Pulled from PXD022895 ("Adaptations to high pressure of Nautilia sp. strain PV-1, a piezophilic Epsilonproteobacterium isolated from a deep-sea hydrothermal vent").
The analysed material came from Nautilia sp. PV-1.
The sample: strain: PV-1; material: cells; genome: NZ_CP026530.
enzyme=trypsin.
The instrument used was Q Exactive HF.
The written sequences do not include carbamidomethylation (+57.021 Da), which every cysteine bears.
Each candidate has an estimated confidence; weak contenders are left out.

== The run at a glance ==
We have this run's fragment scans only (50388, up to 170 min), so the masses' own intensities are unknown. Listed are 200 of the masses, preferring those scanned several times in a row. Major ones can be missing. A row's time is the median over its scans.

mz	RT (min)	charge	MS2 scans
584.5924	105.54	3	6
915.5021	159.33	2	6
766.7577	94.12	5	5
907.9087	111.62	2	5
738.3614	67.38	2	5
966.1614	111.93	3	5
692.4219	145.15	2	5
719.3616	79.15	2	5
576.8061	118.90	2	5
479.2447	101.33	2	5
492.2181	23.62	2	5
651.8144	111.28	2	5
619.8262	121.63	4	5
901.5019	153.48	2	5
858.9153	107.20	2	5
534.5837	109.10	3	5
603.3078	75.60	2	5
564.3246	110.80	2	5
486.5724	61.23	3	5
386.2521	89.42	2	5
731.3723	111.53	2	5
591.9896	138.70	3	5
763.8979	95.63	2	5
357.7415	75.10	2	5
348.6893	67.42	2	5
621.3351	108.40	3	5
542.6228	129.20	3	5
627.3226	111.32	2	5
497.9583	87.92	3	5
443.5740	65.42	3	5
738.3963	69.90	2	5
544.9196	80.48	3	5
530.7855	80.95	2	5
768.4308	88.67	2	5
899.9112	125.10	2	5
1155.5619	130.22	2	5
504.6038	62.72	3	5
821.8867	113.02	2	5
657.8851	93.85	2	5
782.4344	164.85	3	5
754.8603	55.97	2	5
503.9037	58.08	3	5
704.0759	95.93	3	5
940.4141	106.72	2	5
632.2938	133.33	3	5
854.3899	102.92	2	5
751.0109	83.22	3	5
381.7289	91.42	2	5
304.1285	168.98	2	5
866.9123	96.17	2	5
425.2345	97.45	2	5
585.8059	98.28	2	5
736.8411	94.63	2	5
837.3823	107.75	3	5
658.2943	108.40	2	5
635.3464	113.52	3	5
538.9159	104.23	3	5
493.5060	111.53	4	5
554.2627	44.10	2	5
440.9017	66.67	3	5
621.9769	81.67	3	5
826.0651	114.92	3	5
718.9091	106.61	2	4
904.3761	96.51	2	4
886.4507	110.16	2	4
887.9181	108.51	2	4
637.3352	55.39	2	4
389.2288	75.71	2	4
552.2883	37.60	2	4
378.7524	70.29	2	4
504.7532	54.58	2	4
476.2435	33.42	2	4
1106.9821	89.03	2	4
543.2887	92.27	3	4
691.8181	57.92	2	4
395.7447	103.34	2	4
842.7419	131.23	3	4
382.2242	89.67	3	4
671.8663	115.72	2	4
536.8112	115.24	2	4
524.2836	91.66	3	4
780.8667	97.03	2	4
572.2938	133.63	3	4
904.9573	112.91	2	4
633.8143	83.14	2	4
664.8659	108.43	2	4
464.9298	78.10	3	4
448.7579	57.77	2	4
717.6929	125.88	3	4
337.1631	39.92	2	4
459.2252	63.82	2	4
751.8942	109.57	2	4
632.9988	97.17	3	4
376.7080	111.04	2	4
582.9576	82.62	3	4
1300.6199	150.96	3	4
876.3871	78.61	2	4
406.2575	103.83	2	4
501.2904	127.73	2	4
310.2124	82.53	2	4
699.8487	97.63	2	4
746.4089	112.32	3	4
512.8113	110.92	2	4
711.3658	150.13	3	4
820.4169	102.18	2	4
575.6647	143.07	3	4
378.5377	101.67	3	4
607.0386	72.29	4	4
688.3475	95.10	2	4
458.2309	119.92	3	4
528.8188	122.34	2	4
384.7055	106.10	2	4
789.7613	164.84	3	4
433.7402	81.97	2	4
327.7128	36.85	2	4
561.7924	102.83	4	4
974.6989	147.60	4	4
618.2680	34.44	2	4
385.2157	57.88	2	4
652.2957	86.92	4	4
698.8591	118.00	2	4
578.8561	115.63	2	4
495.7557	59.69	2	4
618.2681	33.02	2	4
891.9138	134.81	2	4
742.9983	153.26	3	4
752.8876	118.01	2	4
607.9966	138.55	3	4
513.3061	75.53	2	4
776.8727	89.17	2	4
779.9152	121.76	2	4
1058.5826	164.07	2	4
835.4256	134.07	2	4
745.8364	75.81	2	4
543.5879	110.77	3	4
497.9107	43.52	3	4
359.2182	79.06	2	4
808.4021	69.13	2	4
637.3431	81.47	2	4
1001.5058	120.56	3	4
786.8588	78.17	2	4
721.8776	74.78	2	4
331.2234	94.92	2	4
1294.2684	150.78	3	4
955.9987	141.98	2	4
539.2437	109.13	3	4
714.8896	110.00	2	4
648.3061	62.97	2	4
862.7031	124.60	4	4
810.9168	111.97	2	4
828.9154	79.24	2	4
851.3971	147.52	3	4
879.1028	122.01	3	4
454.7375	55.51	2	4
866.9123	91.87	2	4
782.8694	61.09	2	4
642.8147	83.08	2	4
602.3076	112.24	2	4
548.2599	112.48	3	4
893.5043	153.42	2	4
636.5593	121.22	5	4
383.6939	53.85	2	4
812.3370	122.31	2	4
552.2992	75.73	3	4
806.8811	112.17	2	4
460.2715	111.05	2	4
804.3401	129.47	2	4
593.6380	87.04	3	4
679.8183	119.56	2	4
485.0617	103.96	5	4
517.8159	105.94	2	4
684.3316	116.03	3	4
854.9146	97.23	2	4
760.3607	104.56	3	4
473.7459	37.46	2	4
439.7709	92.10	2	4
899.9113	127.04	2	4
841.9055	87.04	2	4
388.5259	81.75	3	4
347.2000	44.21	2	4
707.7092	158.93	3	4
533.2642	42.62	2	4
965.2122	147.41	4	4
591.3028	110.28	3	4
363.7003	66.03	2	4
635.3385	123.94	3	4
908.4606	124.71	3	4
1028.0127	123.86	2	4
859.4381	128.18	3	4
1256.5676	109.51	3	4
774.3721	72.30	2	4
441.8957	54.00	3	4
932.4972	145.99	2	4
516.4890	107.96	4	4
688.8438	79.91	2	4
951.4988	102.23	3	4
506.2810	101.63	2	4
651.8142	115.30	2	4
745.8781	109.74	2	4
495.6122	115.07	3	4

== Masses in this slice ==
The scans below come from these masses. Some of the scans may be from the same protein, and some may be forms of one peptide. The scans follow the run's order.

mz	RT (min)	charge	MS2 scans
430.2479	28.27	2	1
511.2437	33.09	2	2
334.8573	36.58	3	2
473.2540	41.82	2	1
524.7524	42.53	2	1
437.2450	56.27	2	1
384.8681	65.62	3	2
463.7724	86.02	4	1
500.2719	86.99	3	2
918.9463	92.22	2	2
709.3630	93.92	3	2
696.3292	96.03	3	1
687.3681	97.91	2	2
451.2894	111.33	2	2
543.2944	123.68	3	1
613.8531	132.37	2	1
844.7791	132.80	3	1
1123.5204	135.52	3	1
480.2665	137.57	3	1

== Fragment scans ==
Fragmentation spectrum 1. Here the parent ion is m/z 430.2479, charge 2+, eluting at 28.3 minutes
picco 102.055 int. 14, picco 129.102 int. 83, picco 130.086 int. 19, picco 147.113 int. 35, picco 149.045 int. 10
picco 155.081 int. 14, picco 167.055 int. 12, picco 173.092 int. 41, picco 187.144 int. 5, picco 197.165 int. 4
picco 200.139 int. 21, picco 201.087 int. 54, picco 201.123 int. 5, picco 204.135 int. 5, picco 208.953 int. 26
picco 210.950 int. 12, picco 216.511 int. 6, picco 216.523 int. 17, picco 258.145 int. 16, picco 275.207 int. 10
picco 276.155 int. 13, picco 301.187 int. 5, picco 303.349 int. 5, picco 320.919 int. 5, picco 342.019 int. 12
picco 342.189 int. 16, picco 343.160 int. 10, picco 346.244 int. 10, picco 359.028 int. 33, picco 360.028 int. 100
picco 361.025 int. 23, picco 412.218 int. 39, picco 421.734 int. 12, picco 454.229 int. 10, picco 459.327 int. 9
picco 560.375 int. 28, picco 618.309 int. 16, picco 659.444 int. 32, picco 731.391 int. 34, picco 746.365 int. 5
Annotation:
y1 +K	147.113
y2 +E	276.155
y5 +DNI	618.309
y6 +L	731.391
y1-H2O	129.102
y1-NH3	130.086
y2-H2O	258.145
b4-NH3	454.229
precursor-NH3(2+)	421.734
imm. E	102.055
Matches:
#1 KLDNIEK, favoured
From: Multidrug resistance protein msba (NAMH_1726, B9L6W7, Nautilia profundicola), if the peptide is right

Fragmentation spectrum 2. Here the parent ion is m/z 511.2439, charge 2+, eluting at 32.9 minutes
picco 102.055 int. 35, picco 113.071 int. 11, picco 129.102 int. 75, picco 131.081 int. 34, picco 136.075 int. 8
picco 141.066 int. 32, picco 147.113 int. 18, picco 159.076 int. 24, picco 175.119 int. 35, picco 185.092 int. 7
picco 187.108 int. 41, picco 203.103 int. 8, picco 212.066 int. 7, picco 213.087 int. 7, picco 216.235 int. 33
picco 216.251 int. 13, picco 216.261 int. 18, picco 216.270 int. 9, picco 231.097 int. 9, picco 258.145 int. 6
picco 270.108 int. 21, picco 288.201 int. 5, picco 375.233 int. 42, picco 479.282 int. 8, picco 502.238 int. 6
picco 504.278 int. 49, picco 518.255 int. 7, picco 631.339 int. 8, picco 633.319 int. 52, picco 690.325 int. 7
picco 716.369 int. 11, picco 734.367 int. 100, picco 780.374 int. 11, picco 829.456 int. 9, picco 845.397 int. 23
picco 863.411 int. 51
Annotation:
y1 +R	175.119
y2 +L	288.201
y3 +S	375.233
y4 +E	504.278
y5 +E	633.319
y6 +T	734.367
y7 +E	863.411
b2 +GT	159.076
y7-H2O	845.397
b2-H2O	141.066
b3-H2O	270.108
a2	131.081
precursor-H2O(2+)	502.238
int. TE-CO	203.103
int. TE-H2O	213.087
int. TE	231.097
imm. E	102.055
Matches:
#1 GTETEESLR, secure
From: Guanylate kinase (gmk, B9L8B7, Nautilia profundicola)

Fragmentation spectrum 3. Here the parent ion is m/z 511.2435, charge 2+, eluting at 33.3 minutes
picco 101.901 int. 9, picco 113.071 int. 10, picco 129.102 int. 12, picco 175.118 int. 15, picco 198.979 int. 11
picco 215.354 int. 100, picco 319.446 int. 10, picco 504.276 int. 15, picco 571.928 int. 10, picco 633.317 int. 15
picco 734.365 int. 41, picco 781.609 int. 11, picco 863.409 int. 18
The same precursor as scan 2 and at about the same time. The peaks in common include that scan's y1, y4, y5, y6 and y7.
Annotation:
y1 +R	175.118
y4 +ESL	504.276
y5 +E	633.317
y6 +T	734.365
y7 +E	863.409
Matches:
#1 GTETEESLR, secure
From: Guanylate kinase (gmk, B9L8B7, Nautilia profundicola)

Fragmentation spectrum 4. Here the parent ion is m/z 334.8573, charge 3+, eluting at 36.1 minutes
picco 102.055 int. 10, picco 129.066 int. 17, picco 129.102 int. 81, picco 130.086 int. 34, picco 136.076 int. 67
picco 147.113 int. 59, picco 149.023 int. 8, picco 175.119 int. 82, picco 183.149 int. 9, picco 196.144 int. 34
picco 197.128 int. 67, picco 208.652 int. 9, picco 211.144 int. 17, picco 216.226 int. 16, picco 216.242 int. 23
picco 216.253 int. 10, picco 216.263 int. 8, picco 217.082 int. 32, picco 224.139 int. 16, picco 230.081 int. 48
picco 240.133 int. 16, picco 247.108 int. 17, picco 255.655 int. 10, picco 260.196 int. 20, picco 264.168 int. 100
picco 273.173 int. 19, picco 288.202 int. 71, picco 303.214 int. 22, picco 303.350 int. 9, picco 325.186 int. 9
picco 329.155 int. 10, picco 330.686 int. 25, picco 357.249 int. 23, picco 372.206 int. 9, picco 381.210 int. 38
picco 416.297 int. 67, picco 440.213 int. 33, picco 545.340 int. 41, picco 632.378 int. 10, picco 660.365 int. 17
Annotation:
y1 +R	175.119
y2 +K	303.214
y3 +L	416.297
y3(2+)	208.652
y4 +E	545.340
y4(2+)	273.173
y4-H2O(2+)	264.168
b4-H2O	440.213
imm. E	102.055
Matches:
#1 NEITELKR, uncertain
#2 NELTELKR, uncertain
Mass alone cannot separate the I and L versions.

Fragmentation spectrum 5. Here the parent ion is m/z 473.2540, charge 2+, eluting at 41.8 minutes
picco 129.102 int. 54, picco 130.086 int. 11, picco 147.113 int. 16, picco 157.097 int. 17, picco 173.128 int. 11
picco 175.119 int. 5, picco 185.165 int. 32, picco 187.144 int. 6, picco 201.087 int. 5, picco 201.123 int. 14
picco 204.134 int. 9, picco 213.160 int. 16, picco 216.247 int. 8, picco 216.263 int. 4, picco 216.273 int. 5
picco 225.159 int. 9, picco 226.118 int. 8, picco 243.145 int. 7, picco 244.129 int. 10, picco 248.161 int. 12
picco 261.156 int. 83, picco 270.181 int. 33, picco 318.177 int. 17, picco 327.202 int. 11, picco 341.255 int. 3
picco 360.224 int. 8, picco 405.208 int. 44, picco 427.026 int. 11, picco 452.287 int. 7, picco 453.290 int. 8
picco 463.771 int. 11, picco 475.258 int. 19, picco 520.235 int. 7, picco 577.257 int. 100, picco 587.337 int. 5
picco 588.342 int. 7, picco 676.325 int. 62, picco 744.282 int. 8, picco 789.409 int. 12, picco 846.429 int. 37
Annotation:
y1 +K	147.113
y2 +G	204.134
y3 +G	261.156
y4 +G	318.177
y5 +S	405.208
y6 +D	520.235
y7 +G	577.257
y8 +V	676.325
y9 +L	789.409
y10 +G	846.429
b2 +VG	157.097
b3 +L	270.181
y1-NH3	130.086
y3-H2O	243.145
y3-NH3	244.129
a2	129.102
int. LV-CO	185.165
int. LV	213.160
int. GLVG	327.202
Matches:
#1 VGLVGDSGGGK, secure
From: Multidrug resistance protein msba (NAMH_1726, B9L6W7, Nautilia profundicola)

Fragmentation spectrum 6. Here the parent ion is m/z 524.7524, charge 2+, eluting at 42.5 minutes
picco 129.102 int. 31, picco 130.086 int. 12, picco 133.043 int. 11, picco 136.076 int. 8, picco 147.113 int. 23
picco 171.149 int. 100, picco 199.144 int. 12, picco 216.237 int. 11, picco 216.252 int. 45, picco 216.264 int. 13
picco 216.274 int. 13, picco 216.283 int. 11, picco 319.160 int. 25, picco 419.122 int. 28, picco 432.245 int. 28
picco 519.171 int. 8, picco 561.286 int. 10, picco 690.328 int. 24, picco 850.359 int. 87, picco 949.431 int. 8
Annotation:
y1 +K	147.113
y3 +GD	319.160
y4 +L	432.245
y5 +E	561.286
y6 +E	690.328
y7 +C	850.359
y8 +V	949.431
b2 +VV	199.144
y1-H2O	129.102
y1-NH3	130.086
a2	171.149
int. CEE	419.122
imm. C(cam)	133.043
Matches:
#1 VVCEELGDK, secure
From: Guanylate kinase (gmk, B9L8B7, Nautilia profundicola)

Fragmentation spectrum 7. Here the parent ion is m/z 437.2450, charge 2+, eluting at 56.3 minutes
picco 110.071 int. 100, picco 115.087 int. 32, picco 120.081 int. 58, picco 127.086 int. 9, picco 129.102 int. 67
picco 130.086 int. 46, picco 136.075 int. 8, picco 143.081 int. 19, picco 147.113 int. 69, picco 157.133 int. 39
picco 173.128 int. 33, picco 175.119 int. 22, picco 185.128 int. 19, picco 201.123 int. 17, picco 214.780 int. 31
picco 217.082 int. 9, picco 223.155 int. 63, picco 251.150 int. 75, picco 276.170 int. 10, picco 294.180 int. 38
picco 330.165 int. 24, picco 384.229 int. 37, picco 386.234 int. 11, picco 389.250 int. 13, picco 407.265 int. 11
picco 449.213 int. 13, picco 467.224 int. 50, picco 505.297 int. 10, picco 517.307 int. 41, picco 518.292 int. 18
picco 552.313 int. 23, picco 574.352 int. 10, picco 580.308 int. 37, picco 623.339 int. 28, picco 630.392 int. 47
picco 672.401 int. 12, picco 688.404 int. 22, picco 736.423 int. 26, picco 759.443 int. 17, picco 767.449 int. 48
Annotation:
y1 +K	147.113
y2 +F	294.180
y3 +I	407.265
y5 +SE	623.339
y6 +L	736.423
b2 +HL	251.150
b4 +SE	467.224
b5 +I	580.308
y1-H2O	129.102
y1-NH3	130.086
y2-H2O	276.170
y4-H2O	518.292
b4-H2O	449.213
a2	223.155
a5	552.313
int. LS-CO	173.128
int. LS	201.123
int. SE	217.082
int. LSE	330.165
imm. H	110.071
imm. F	120.081
Matches:
#1 HLSEIFK, secure
From: Multidrug resistance protein msba (NAMH_1726, B9L6W7, Nautilia profundicola)

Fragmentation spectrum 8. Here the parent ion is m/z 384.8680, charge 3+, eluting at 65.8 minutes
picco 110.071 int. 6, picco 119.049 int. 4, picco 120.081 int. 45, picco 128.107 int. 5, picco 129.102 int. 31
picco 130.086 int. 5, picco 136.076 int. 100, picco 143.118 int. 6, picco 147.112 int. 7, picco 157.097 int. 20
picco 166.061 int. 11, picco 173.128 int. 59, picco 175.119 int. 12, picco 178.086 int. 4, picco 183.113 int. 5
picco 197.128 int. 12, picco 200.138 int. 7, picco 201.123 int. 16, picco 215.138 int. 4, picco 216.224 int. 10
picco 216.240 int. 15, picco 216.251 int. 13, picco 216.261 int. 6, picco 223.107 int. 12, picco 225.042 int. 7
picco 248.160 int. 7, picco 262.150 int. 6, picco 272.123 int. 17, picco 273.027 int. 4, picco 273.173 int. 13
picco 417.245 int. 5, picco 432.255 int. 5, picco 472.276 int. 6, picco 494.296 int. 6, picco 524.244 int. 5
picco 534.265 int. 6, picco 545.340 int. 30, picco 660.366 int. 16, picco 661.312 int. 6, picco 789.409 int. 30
Annotation:
y1 +K	147.112
y3 +RE	432.255
y4 +L	545.340
y4(2+)	273.173
y5 +D	660.366
y6 +E	789.409
y1-H2O	129.102
y1-NH3	130.086
a2	223.107
imm. Y	136.076
Matches:
#1 YSLEDLREK, probable
From: Multidrug resistance protein msba (NAMH_1726, B9L6W7, Nautilia profundicola)

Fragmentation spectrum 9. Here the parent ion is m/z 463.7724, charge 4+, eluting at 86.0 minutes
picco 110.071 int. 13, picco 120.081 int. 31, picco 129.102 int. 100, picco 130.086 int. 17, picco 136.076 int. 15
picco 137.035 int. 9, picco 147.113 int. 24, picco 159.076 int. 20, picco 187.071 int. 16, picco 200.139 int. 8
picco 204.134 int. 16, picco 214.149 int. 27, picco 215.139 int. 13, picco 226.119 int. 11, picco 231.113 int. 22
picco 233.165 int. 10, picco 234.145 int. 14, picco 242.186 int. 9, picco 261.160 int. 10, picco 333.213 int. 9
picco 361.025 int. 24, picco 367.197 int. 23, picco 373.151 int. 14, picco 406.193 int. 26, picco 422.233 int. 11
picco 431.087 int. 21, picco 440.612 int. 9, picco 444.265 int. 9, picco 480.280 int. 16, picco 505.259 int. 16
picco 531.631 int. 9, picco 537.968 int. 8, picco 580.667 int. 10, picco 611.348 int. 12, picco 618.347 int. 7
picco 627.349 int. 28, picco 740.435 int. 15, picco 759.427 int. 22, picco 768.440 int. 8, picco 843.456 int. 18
Annotation:
y1 +K	147.113
y4 +SGD	406.193
y5 +V	505.259
y6 +I	618.347
y8 +PQ	843.456
y8(2+)	422.233
y11(2+) +HLK	611.348
b2 +LK	242.186
b6	768.440
y1-H2O	129.102
y1-NH3	130.086
b4-NH3(2+)	234.145
imm. H	110.071
imm. F	120.081
Matches:
#1 LKEIFHLKPQIVSGDK, secure
From: Multidrug resistance protein msba (NAMH_1726, B9L6W7, Nautilia profundicola)

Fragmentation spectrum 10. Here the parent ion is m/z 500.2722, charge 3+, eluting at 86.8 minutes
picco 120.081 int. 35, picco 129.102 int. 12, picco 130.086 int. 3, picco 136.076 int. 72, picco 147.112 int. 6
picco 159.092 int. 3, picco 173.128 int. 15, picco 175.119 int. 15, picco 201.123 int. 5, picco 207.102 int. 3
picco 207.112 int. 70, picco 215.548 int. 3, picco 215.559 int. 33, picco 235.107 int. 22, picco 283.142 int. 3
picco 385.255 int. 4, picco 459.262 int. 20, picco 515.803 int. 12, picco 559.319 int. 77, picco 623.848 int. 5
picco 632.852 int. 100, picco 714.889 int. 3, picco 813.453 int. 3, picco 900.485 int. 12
Annotation:
y1 +R	175.119
y3 +PI	385.255
y8(2+)	459.262
y9(2+) +I	515.803
y10(2+) +S	559.319
y11(2+) +F	632.852
b2 +AY	235.107
y7-NH3	813.453
y8-NH3	900.485
y11-H2O(2+)	623.848
a2	207.112
int. SI-CO	173.128
int. SI	201.123
imm. F	120.081
imm. Y	136.076
Matches:
#1 AYFSISSTTRPIR, secure
From: Guanylate kinase (gmk, B9L8B7, Nautilia profundicola)

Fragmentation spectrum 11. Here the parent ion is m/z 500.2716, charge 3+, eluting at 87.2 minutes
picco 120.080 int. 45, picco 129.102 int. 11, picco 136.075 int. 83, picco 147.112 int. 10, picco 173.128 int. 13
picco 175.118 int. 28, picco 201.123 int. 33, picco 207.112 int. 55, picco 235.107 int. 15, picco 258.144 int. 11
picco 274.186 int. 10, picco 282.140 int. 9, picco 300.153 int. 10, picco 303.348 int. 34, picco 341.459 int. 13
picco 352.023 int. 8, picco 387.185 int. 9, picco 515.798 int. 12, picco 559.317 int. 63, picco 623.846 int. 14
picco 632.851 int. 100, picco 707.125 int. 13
Same precursor as scan 10 and at about the same time. The peaks in common include scan 10's b2, y1, y9(2+), y10(2+) and y11(2+).
Annotation:
y1 +R	175.118
y9(2+)	515.798
y10(2+) +S	559.317
y11(2+) +F	632.851
b2 +AY	235.107
y11-H2O(2+)	623.846
a2	207.112
int. SI-CO	173.128
int. SI	201.123
imm. F	120.080
imm. Y	136.075
Matches:
#1 AYFSISSTTRPIR, probable
From: Guanylate kinase (gmk, B9L8B7, Nautilia profundicola)

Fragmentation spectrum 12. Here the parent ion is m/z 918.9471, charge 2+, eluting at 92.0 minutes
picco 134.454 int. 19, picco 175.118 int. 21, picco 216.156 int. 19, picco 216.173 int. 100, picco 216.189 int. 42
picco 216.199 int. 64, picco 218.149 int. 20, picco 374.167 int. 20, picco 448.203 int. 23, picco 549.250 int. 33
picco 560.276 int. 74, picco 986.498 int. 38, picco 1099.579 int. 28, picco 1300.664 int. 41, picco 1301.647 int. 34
Annotation:
y1 +R	175.118
y5	560.276
y9	986.498
y10 +L	1099.579
y12 +SN	1300.664
b4	374.167
Matches:
#1 ASNTYSNLQNAIAANER, probable
From: Multidrug resistance protein msba (NAMH_1726, B9L6W7, Nautilia profundicola)

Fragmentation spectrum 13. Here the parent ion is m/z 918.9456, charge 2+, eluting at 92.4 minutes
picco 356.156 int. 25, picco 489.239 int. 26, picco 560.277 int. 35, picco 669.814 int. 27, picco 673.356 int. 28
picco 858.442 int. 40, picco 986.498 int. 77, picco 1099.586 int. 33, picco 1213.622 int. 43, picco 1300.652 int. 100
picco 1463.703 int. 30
Same precursor as scan 12 and at about the same time. The peaks in common include that scan's y5, y9, y10 and y12.
Annotation:
y4	489.239
y5 +A	560.277
y6 +I	673.356
y8 +NA	858.442
y9 +Q	986.498
y10 +L	1099.586
y11 +N	1213.622
y12 +S	1300.652
y13 +Y	1463.703
b4-H2O	356.156
Matches:
#1 ASNTYSNLQNAIAANER, secure
From: Multidrug resistance protein msba (NAMH_1726, B9L6W7, Nautilia profundicola)

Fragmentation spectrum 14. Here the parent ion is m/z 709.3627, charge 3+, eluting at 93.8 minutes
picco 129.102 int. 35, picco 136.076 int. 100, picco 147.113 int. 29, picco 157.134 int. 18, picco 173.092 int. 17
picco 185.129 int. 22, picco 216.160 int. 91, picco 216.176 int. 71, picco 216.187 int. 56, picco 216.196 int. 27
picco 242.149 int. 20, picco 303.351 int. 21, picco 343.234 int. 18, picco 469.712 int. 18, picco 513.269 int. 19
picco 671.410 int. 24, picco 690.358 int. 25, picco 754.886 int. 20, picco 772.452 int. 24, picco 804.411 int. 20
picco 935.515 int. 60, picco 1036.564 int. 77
Annotation:
y1 +K	147.113
y3 +PV	343.234
y6 +AEK	671.410
y7 +T	772.452
y8 +Y	935.515
y9 +T	1036.564
y1-H2O	129.102
int. AL-CO	157.134
int. TA	173.092
int. AL	185.129
int. LQ	242.149
imm. Y	136.076
Matches:
#1 YGN[Deamidated]NTALQNITYTAEKPVK, outside chance
#2 YGNN[Deamidated]TALQNITYTAEKPVK, outside chance
#3 YGNNTALQN[Deamidated]ITYTAEKPVK, outside chance
#4 YGNNTALQ[Deamidated]NITYTAEKPVK, outside chance
From: Multidrug resistance protein msba (NAMH_1726, B9L6W7, Nautilia profundicola)

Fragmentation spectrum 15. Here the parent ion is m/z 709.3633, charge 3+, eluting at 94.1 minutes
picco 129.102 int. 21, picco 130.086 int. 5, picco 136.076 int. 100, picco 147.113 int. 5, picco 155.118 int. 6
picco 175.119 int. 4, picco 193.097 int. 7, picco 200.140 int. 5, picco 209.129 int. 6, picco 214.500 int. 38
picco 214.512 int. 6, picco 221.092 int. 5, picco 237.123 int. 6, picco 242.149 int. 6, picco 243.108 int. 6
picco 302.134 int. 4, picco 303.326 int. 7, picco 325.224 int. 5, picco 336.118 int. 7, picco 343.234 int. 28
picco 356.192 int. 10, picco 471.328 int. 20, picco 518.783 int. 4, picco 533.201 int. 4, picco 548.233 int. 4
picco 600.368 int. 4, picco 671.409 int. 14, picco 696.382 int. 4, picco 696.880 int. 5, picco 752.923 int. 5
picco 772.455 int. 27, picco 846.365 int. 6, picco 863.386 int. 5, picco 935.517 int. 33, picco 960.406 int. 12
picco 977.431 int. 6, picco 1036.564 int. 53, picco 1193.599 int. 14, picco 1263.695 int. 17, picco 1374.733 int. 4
Annotation:
y1 +K	147.113
y3 +PV	343.234
y4 +K	471.328
y5 +E	600.368
y6 +A	671.409
y7 +T	772.455
y8 +Y	935.517
y9 +T	1036.564
y9(2+)	518.783
y11 +NI	1263.695
y12(2+) +Q	696.382
y13(2+) +L	752.923
b2 +YG	221.092
b3 +N[Deamidated]	336.118
b8	863.386
b9 +N	977.431
y1-H2O	129.102
y1-NH3	130.086
y3-H2O	325.224
y12-NH3	1374.733
b5-H2O	533.201
b8-NH3	846.365
b9-NH3	960.406
a2	193.097
int. LQ	242.149
int. QN	243.108
int. TAE	302.134
int. LQN	356.192
imm. Y	136.076
y12(2+) iso1	696.880
Matches:
#1 YGN[Deamidated]NTALQNITYTAEKPVK, probable
#2 YGNN[Deamidated]TALQNITYTAEKPVK, outside chance
Positional isomers that this scan does not fully resolve.
From: Multidrug resistance protein msba (NAMH_1726, B9L6W7, Nautilia profundicola)

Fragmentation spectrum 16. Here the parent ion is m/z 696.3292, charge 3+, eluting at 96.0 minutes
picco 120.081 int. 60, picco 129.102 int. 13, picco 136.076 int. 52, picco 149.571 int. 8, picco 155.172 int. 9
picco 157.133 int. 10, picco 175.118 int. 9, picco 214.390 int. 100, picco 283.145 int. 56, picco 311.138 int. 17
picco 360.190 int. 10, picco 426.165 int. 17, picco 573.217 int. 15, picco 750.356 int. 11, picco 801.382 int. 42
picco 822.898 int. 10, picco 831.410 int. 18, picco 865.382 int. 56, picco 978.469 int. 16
Annotation:
y1 +R	175.118
y6	750.356
y7 +N[Deamidated]	865.382
y8 +I	978.469
y15(2+)	831.410
b2 +FY	311.138
b3 +D	426.165
y7-CH4SO	801.382
y15-NH3(2+)	822.898
a2	283.145
imm. F	120.081
imm. Y	136.076
Matches:
#1 FYDPSSGEILIN[Deamidated]GENM[Oxidation]KR, probable
From: Multidrug resistance protein msba (NAMH_1726, B9L6W7, Nautilia profundicola)

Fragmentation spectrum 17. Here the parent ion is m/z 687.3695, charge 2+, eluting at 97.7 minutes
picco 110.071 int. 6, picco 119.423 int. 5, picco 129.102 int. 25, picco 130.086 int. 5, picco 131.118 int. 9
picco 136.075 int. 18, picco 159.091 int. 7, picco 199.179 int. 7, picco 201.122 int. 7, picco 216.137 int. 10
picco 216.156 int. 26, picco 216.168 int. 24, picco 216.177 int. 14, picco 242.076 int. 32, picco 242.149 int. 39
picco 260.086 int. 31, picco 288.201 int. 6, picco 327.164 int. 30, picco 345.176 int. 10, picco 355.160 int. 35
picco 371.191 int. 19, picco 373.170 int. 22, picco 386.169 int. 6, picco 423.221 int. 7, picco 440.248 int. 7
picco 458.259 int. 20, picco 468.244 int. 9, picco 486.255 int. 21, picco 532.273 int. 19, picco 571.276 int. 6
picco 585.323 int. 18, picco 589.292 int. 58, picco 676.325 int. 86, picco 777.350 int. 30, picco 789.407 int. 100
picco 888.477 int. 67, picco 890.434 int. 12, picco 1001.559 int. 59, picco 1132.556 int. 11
Annotation:
y6	532.273
y7 +G	589.292
y8 +S	676.325
y9 +I	789.407
y10 +V	888.477
y11 +L	1001.559
b3 +N[Deamidated]GS	260.086
b4 +I	373.170
b5 +L	486.255
b6 +V	585.323
y1-H2O	129.102
y1-NH3	130.086
y7-H2O	571.276
b3-H2O	242.076
b4-H2O	355.160
b5-H2O	468.244
a4	345.176
a5	458.259
int. SI	201.122
int. PSGSG	386.169
Matches:
#1 N[Deamidated]GSILVISGPSGSGK, secure
From: Guanylate kinase (gmk, B9L8B7, Nautilia profundicola)

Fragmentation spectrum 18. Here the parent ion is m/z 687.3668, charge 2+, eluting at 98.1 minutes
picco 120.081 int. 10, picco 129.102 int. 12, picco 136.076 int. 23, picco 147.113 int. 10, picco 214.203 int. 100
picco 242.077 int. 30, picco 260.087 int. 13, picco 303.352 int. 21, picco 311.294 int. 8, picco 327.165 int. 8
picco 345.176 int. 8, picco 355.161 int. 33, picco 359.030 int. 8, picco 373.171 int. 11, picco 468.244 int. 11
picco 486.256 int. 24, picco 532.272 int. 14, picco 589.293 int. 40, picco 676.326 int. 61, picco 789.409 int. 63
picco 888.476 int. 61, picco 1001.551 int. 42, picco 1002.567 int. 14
Same precursor as scan 17 and at about the same time. The peaks in common include scan 17's b3, b4, b5, y6, y7, y8, y9 and y10.
Annotation:
y1 +K	147.113
y6	532.272
y7 +G	589.293
y8 +S	676.326
y9 +I	789.409
y10 +V	888.476
b3 +N[Deamidated]GS	260.087
b4 +I	373.171
b5 +L	486.256
y1-H2O	129.102
b3-H2O	242.077
b4-H2O	355.161
b5-H2O	468.244
a4	345.176
Matches:
#1 N[Deamidated]GSILVISGPSGSGK, secure
From: Guanylate kinase (gmk, B9L8B7, Nautilia profundicola)

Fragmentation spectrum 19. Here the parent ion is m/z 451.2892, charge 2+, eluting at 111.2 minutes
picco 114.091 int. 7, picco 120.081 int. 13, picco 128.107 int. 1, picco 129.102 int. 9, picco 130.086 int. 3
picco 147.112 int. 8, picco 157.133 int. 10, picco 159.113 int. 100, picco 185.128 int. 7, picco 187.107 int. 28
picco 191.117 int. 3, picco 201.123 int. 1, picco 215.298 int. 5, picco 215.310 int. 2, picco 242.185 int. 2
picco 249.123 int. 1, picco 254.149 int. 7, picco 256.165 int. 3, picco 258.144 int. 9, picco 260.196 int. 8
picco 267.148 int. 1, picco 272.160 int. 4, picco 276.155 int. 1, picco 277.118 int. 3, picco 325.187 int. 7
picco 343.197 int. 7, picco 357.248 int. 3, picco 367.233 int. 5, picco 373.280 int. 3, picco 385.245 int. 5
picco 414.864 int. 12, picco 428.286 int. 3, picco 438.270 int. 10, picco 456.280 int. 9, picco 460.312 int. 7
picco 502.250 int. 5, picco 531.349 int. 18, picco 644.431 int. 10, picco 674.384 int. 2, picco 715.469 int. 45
Annotation:
y1 +K	147.112
y2 +I	260.196
y3 +L	373.280
y4 +S	460.312
y5 +A	531.349
y6 +I	644.431
y7 +A	715.469
b2 +SV	187.107
b3 +A	258.144
y1-H2O	129.102
y1-NH3	130.086
y2-H2O	242.185
a2	159.113
int. AI-CO	157.133
int. AI	185.128
int. SL	201.123
int. IAS-H2O	254.149
int. AIA	256.165
int. IAS	272.160
int. AIAS	343.197
int. IASL	385.245
Matches:
#1 SVAIASLIK, secure
From: Guanylate kinase (gmk, B9L8B7, Nautilia profundicola)

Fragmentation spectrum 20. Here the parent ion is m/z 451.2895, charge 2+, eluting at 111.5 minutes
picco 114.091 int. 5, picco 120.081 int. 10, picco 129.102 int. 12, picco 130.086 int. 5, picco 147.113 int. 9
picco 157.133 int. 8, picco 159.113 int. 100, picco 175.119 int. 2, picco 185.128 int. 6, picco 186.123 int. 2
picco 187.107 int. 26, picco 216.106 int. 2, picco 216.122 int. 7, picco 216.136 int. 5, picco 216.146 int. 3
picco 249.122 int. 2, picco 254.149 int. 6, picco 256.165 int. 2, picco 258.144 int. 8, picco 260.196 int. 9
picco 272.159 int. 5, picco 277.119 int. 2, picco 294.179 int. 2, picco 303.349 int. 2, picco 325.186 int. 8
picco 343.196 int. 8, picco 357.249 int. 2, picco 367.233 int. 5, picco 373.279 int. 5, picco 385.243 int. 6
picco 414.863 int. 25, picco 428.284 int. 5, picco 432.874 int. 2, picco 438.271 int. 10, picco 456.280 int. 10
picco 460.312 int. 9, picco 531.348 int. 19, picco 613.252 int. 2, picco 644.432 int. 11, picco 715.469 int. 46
Same precursor as scan 19 and at about the same time. Recurring here: that scan's b3, y1, y2, y3, y4, y5, y6 and y7.
Annotation:
y1 +K	147.113
y2 +I	260.196
y3 +L	373.279
y4 +S	460.312
y5 +A	531.348
y6 +I	644.432
y7 +A	715.469
b2 +SV	187.107
b3 +A	258.144
y1-H2O	129.102
y1-NH3	130.086
a2	159.113
int. AI-CO	157.133
int. AI	185.128
int. IAS-H2O	254.149
int. AIA	256.165
int. IAS	272.159
int. AIAS	343.196
int. IASL	385.243
Matches:
#1 SVAIASLIK, secure
From: Guanylate kinase (gmk, B9L8B7, Nautilia profundicola)

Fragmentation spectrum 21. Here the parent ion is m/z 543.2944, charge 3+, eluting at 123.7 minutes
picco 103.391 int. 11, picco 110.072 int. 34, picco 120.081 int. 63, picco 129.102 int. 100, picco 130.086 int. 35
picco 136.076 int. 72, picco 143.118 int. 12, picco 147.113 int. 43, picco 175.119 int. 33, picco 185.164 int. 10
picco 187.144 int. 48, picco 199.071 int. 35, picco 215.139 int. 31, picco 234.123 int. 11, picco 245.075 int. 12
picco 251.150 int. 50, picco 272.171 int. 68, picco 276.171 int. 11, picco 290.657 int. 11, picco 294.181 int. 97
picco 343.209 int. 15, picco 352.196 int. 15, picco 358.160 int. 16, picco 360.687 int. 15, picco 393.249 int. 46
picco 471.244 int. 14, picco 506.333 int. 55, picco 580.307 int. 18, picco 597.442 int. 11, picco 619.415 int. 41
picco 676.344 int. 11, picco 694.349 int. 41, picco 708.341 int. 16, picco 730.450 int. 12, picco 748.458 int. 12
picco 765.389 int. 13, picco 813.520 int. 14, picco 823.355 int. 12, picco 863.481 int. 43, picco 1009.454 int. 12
Annotation:
y1 +K	147.113
y2 +F	294.181
y3 +V	393.249
y4 +L	506.333
y5 +I	619.415
y6 +E	748.458
y7 +D	863.481
b2 +LH	251.150
b3 +T	352.196
b5 +ID	580.307
b5(2+)	290.657
b6 +N	694.349
b7 +A	765.389
b9 +DE	1009.454
y1-H2O	129.102
y1-NH3	130.086
y2-H2O	276.171
y6-H2O	730.450
b6-H2O	676.344
int. TI-CO	187.144
int. TI	215.139
int. DE	245.075
int. DEI	358.160
int. DEIL	471.244
imm. H	110.072
imm. F	120.081
Matches:
#1 LHTIDNADEILVFK, secure
From: Multidrug resistance protein msba (NAMH_1726, B9L6W7, Nautilia profundicola)

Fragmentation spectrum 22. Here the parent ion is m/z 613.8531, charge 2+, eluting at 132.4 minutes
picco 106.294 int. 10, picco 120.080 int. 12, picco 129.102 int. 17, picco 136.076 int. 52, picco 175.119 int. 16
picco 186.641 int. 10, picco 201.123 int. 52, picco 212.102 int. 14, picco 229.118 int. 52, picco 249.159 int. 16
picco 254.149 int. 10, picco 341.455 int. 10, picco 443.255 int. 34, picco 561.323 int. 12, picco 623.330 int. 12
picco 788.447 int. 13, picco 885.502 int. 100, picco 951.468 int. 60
Annotation:
y5	561.323
y7 +NL	788.447
y8 +P	885.502
y8(2+)	443.255
b2 +DL	229.118
y1-H2O	129.102
a2	201.123
int. PN	212.102
Matches:
#1 DLIPNLVESVK, probable
From: LemA protein (NAMH_1335, B9L5U0, Nautilia profundicola)

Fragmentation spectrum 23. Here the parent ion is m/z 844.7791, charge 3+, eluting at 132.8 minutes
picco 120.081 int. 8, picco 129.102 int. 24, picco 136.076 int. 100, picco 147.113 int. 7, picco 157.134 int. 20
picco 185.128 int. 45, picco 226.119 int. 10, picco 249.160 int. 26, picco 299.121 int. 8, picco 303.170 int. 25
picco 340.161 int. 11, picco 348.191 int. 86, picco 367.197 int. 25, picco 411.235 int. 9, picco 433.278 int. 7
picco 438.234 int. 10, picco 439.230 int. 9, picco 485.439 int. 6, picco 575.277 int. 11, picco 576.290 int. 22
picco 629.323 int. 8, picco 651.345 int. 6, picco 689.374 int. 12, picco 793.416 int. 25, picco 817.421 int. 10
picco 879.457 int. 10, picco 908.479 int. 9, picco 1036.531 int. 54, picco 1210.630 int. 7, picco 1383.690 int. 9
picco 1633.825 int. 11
Annotation:
y1 +K	147.113
y3 +YG	367.197
y4 +A	438.234
y6 +NV	651.345
y8 +AA	793.416
y13	1383.690
y15 +HI	1633.825
y15(2+)	817.421
y19(2+)	1036.531
b2 +IA	185.128
b3 +Y	348.191
y1-H2O	129.102
a2	157.134
int. PQ	226.119
int. PQN	340.161
int. PQNV	439.230
int. PQNVH	576.290
int. PQNVHI	689.374
imm. F	120.081
imm. Y	136.076
Matches:
#1 IAYIPQNVHIFNDTIAANVAYGK, probable
From: Multidrug resistance protein msba (NAMH_1726, B9L6W7, Nautilia profundicola)

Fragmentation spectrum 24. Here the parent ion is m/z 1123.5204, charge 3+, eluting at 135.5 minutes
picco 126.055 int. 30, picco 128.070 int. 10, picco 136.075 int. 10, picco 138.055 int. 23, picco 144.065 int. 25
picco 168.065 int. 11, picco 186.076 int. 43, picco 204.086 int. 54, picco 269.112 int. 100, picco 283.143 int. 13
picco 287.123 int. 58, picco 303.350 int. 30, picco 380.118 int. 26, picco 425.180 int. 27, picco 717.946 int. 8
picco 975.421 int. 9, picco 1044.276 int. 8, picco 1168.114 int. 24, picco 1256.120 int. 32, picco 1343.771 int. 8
Annotation: no ion series assigned
Matches: none found

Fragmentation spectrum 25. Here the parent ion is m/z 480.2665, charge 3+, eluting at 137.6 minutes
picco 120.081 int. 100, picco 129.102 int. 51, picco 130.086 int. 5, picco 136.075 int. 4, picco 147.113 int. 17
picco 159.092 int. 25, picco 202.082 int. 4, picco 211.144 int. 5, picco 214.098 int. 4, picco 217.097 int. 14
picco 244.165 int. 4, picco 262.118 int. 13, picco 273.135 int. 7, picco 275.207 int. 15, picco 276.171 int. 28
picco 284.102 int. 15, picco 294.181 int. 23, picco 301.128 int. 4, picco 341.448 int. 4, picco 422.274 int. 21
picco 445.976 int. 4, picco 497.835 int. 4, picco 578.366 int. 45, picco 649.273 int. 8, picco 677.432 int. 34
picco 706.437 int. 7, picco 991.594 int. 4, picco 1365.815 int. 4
Annotation: no ion series assigned
Matches: unidentified

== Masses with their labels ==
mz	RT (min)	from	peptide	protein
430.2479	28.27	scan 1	KLDNIEK (uncertain)	Multidrug resistance protein msba (B9L6W7), if the peptide is right
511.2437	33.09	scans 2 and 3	GTETEESLR	gmk
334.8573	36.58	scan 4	NEITELKR (I or L uncertain)	-
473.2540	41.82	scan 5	VGLVGDSGGGK	Multidrug resistance protein msba (B9L6W7)
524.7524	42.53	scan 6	VVCEELGDK	gmk
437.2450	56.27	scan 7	HLSEIFK	Multidrug resistance protein msba (B9L6W7)
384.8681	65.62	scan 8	YSLEDLREK	Multidrug resistance protein msba (B9L6W7)
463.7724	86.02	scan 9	LKEIFHLKPQIVSGDK	Multidrug resistance protein msba (B9L6W7)
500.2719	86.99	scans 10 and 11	AYFSISSTTRPIR	gmk
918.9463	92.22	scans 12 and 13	ASNTYSNLQNAIAANER	Multidrug resistance protein msba (B9L6W7)
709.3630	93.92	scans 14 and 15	YGN[Deamidated]NTALQNITYTAEKPVK (site uncertain)	Multidrug resistance protein msba (B9L6W7)
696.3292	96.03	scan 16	FYDPSSGEILIN[Deamidated]GENM[Oxidation]KR	Multidrug resistance protein msba (B9L6W7)
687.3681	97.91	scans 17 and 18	N[Deamidated]GSILVISGPSGSGK	gmk
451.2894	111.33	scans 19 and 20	SVAIASLIK	gmk
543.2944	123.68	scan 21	LHTIDNADEILVFK	Multidrug resistance protein msba (B9L6W7)
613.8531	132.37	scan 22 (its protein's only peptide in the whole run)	DLIPNLVESVK	LemA protein (B9L5U0) (rests on one peptide)
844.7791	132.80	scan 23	IAYIPQNVHIFNDTIAANVAYGK	Multidrug resistance protein msba (B9L6W7)
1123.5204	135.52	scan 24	unknown	-
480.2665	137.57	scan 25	unknown	-

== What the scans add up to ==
- Scans 2, 3, 6, 10, 11, 17, 18, 19 and 20: 5 peptides of Guanylate kinase (gmk, B9L8B7, Nautilia profundicola). These scans cover residues 5-19, 25-46, 141-149 and 183-191 of its 208 residues.
- Scans 5, 7, 8, 9, 12, 13, 14, 15, 16, 21 and 23: 9 peptides of Multidrug resistance protein msba (NAMH_1726, B9L6W7, Nautilia profundicola). These scans cover residues 198-204, 293-325, 342-371, 381-430 and 525-538 of its 566 residues. Scan 1 may belong here too.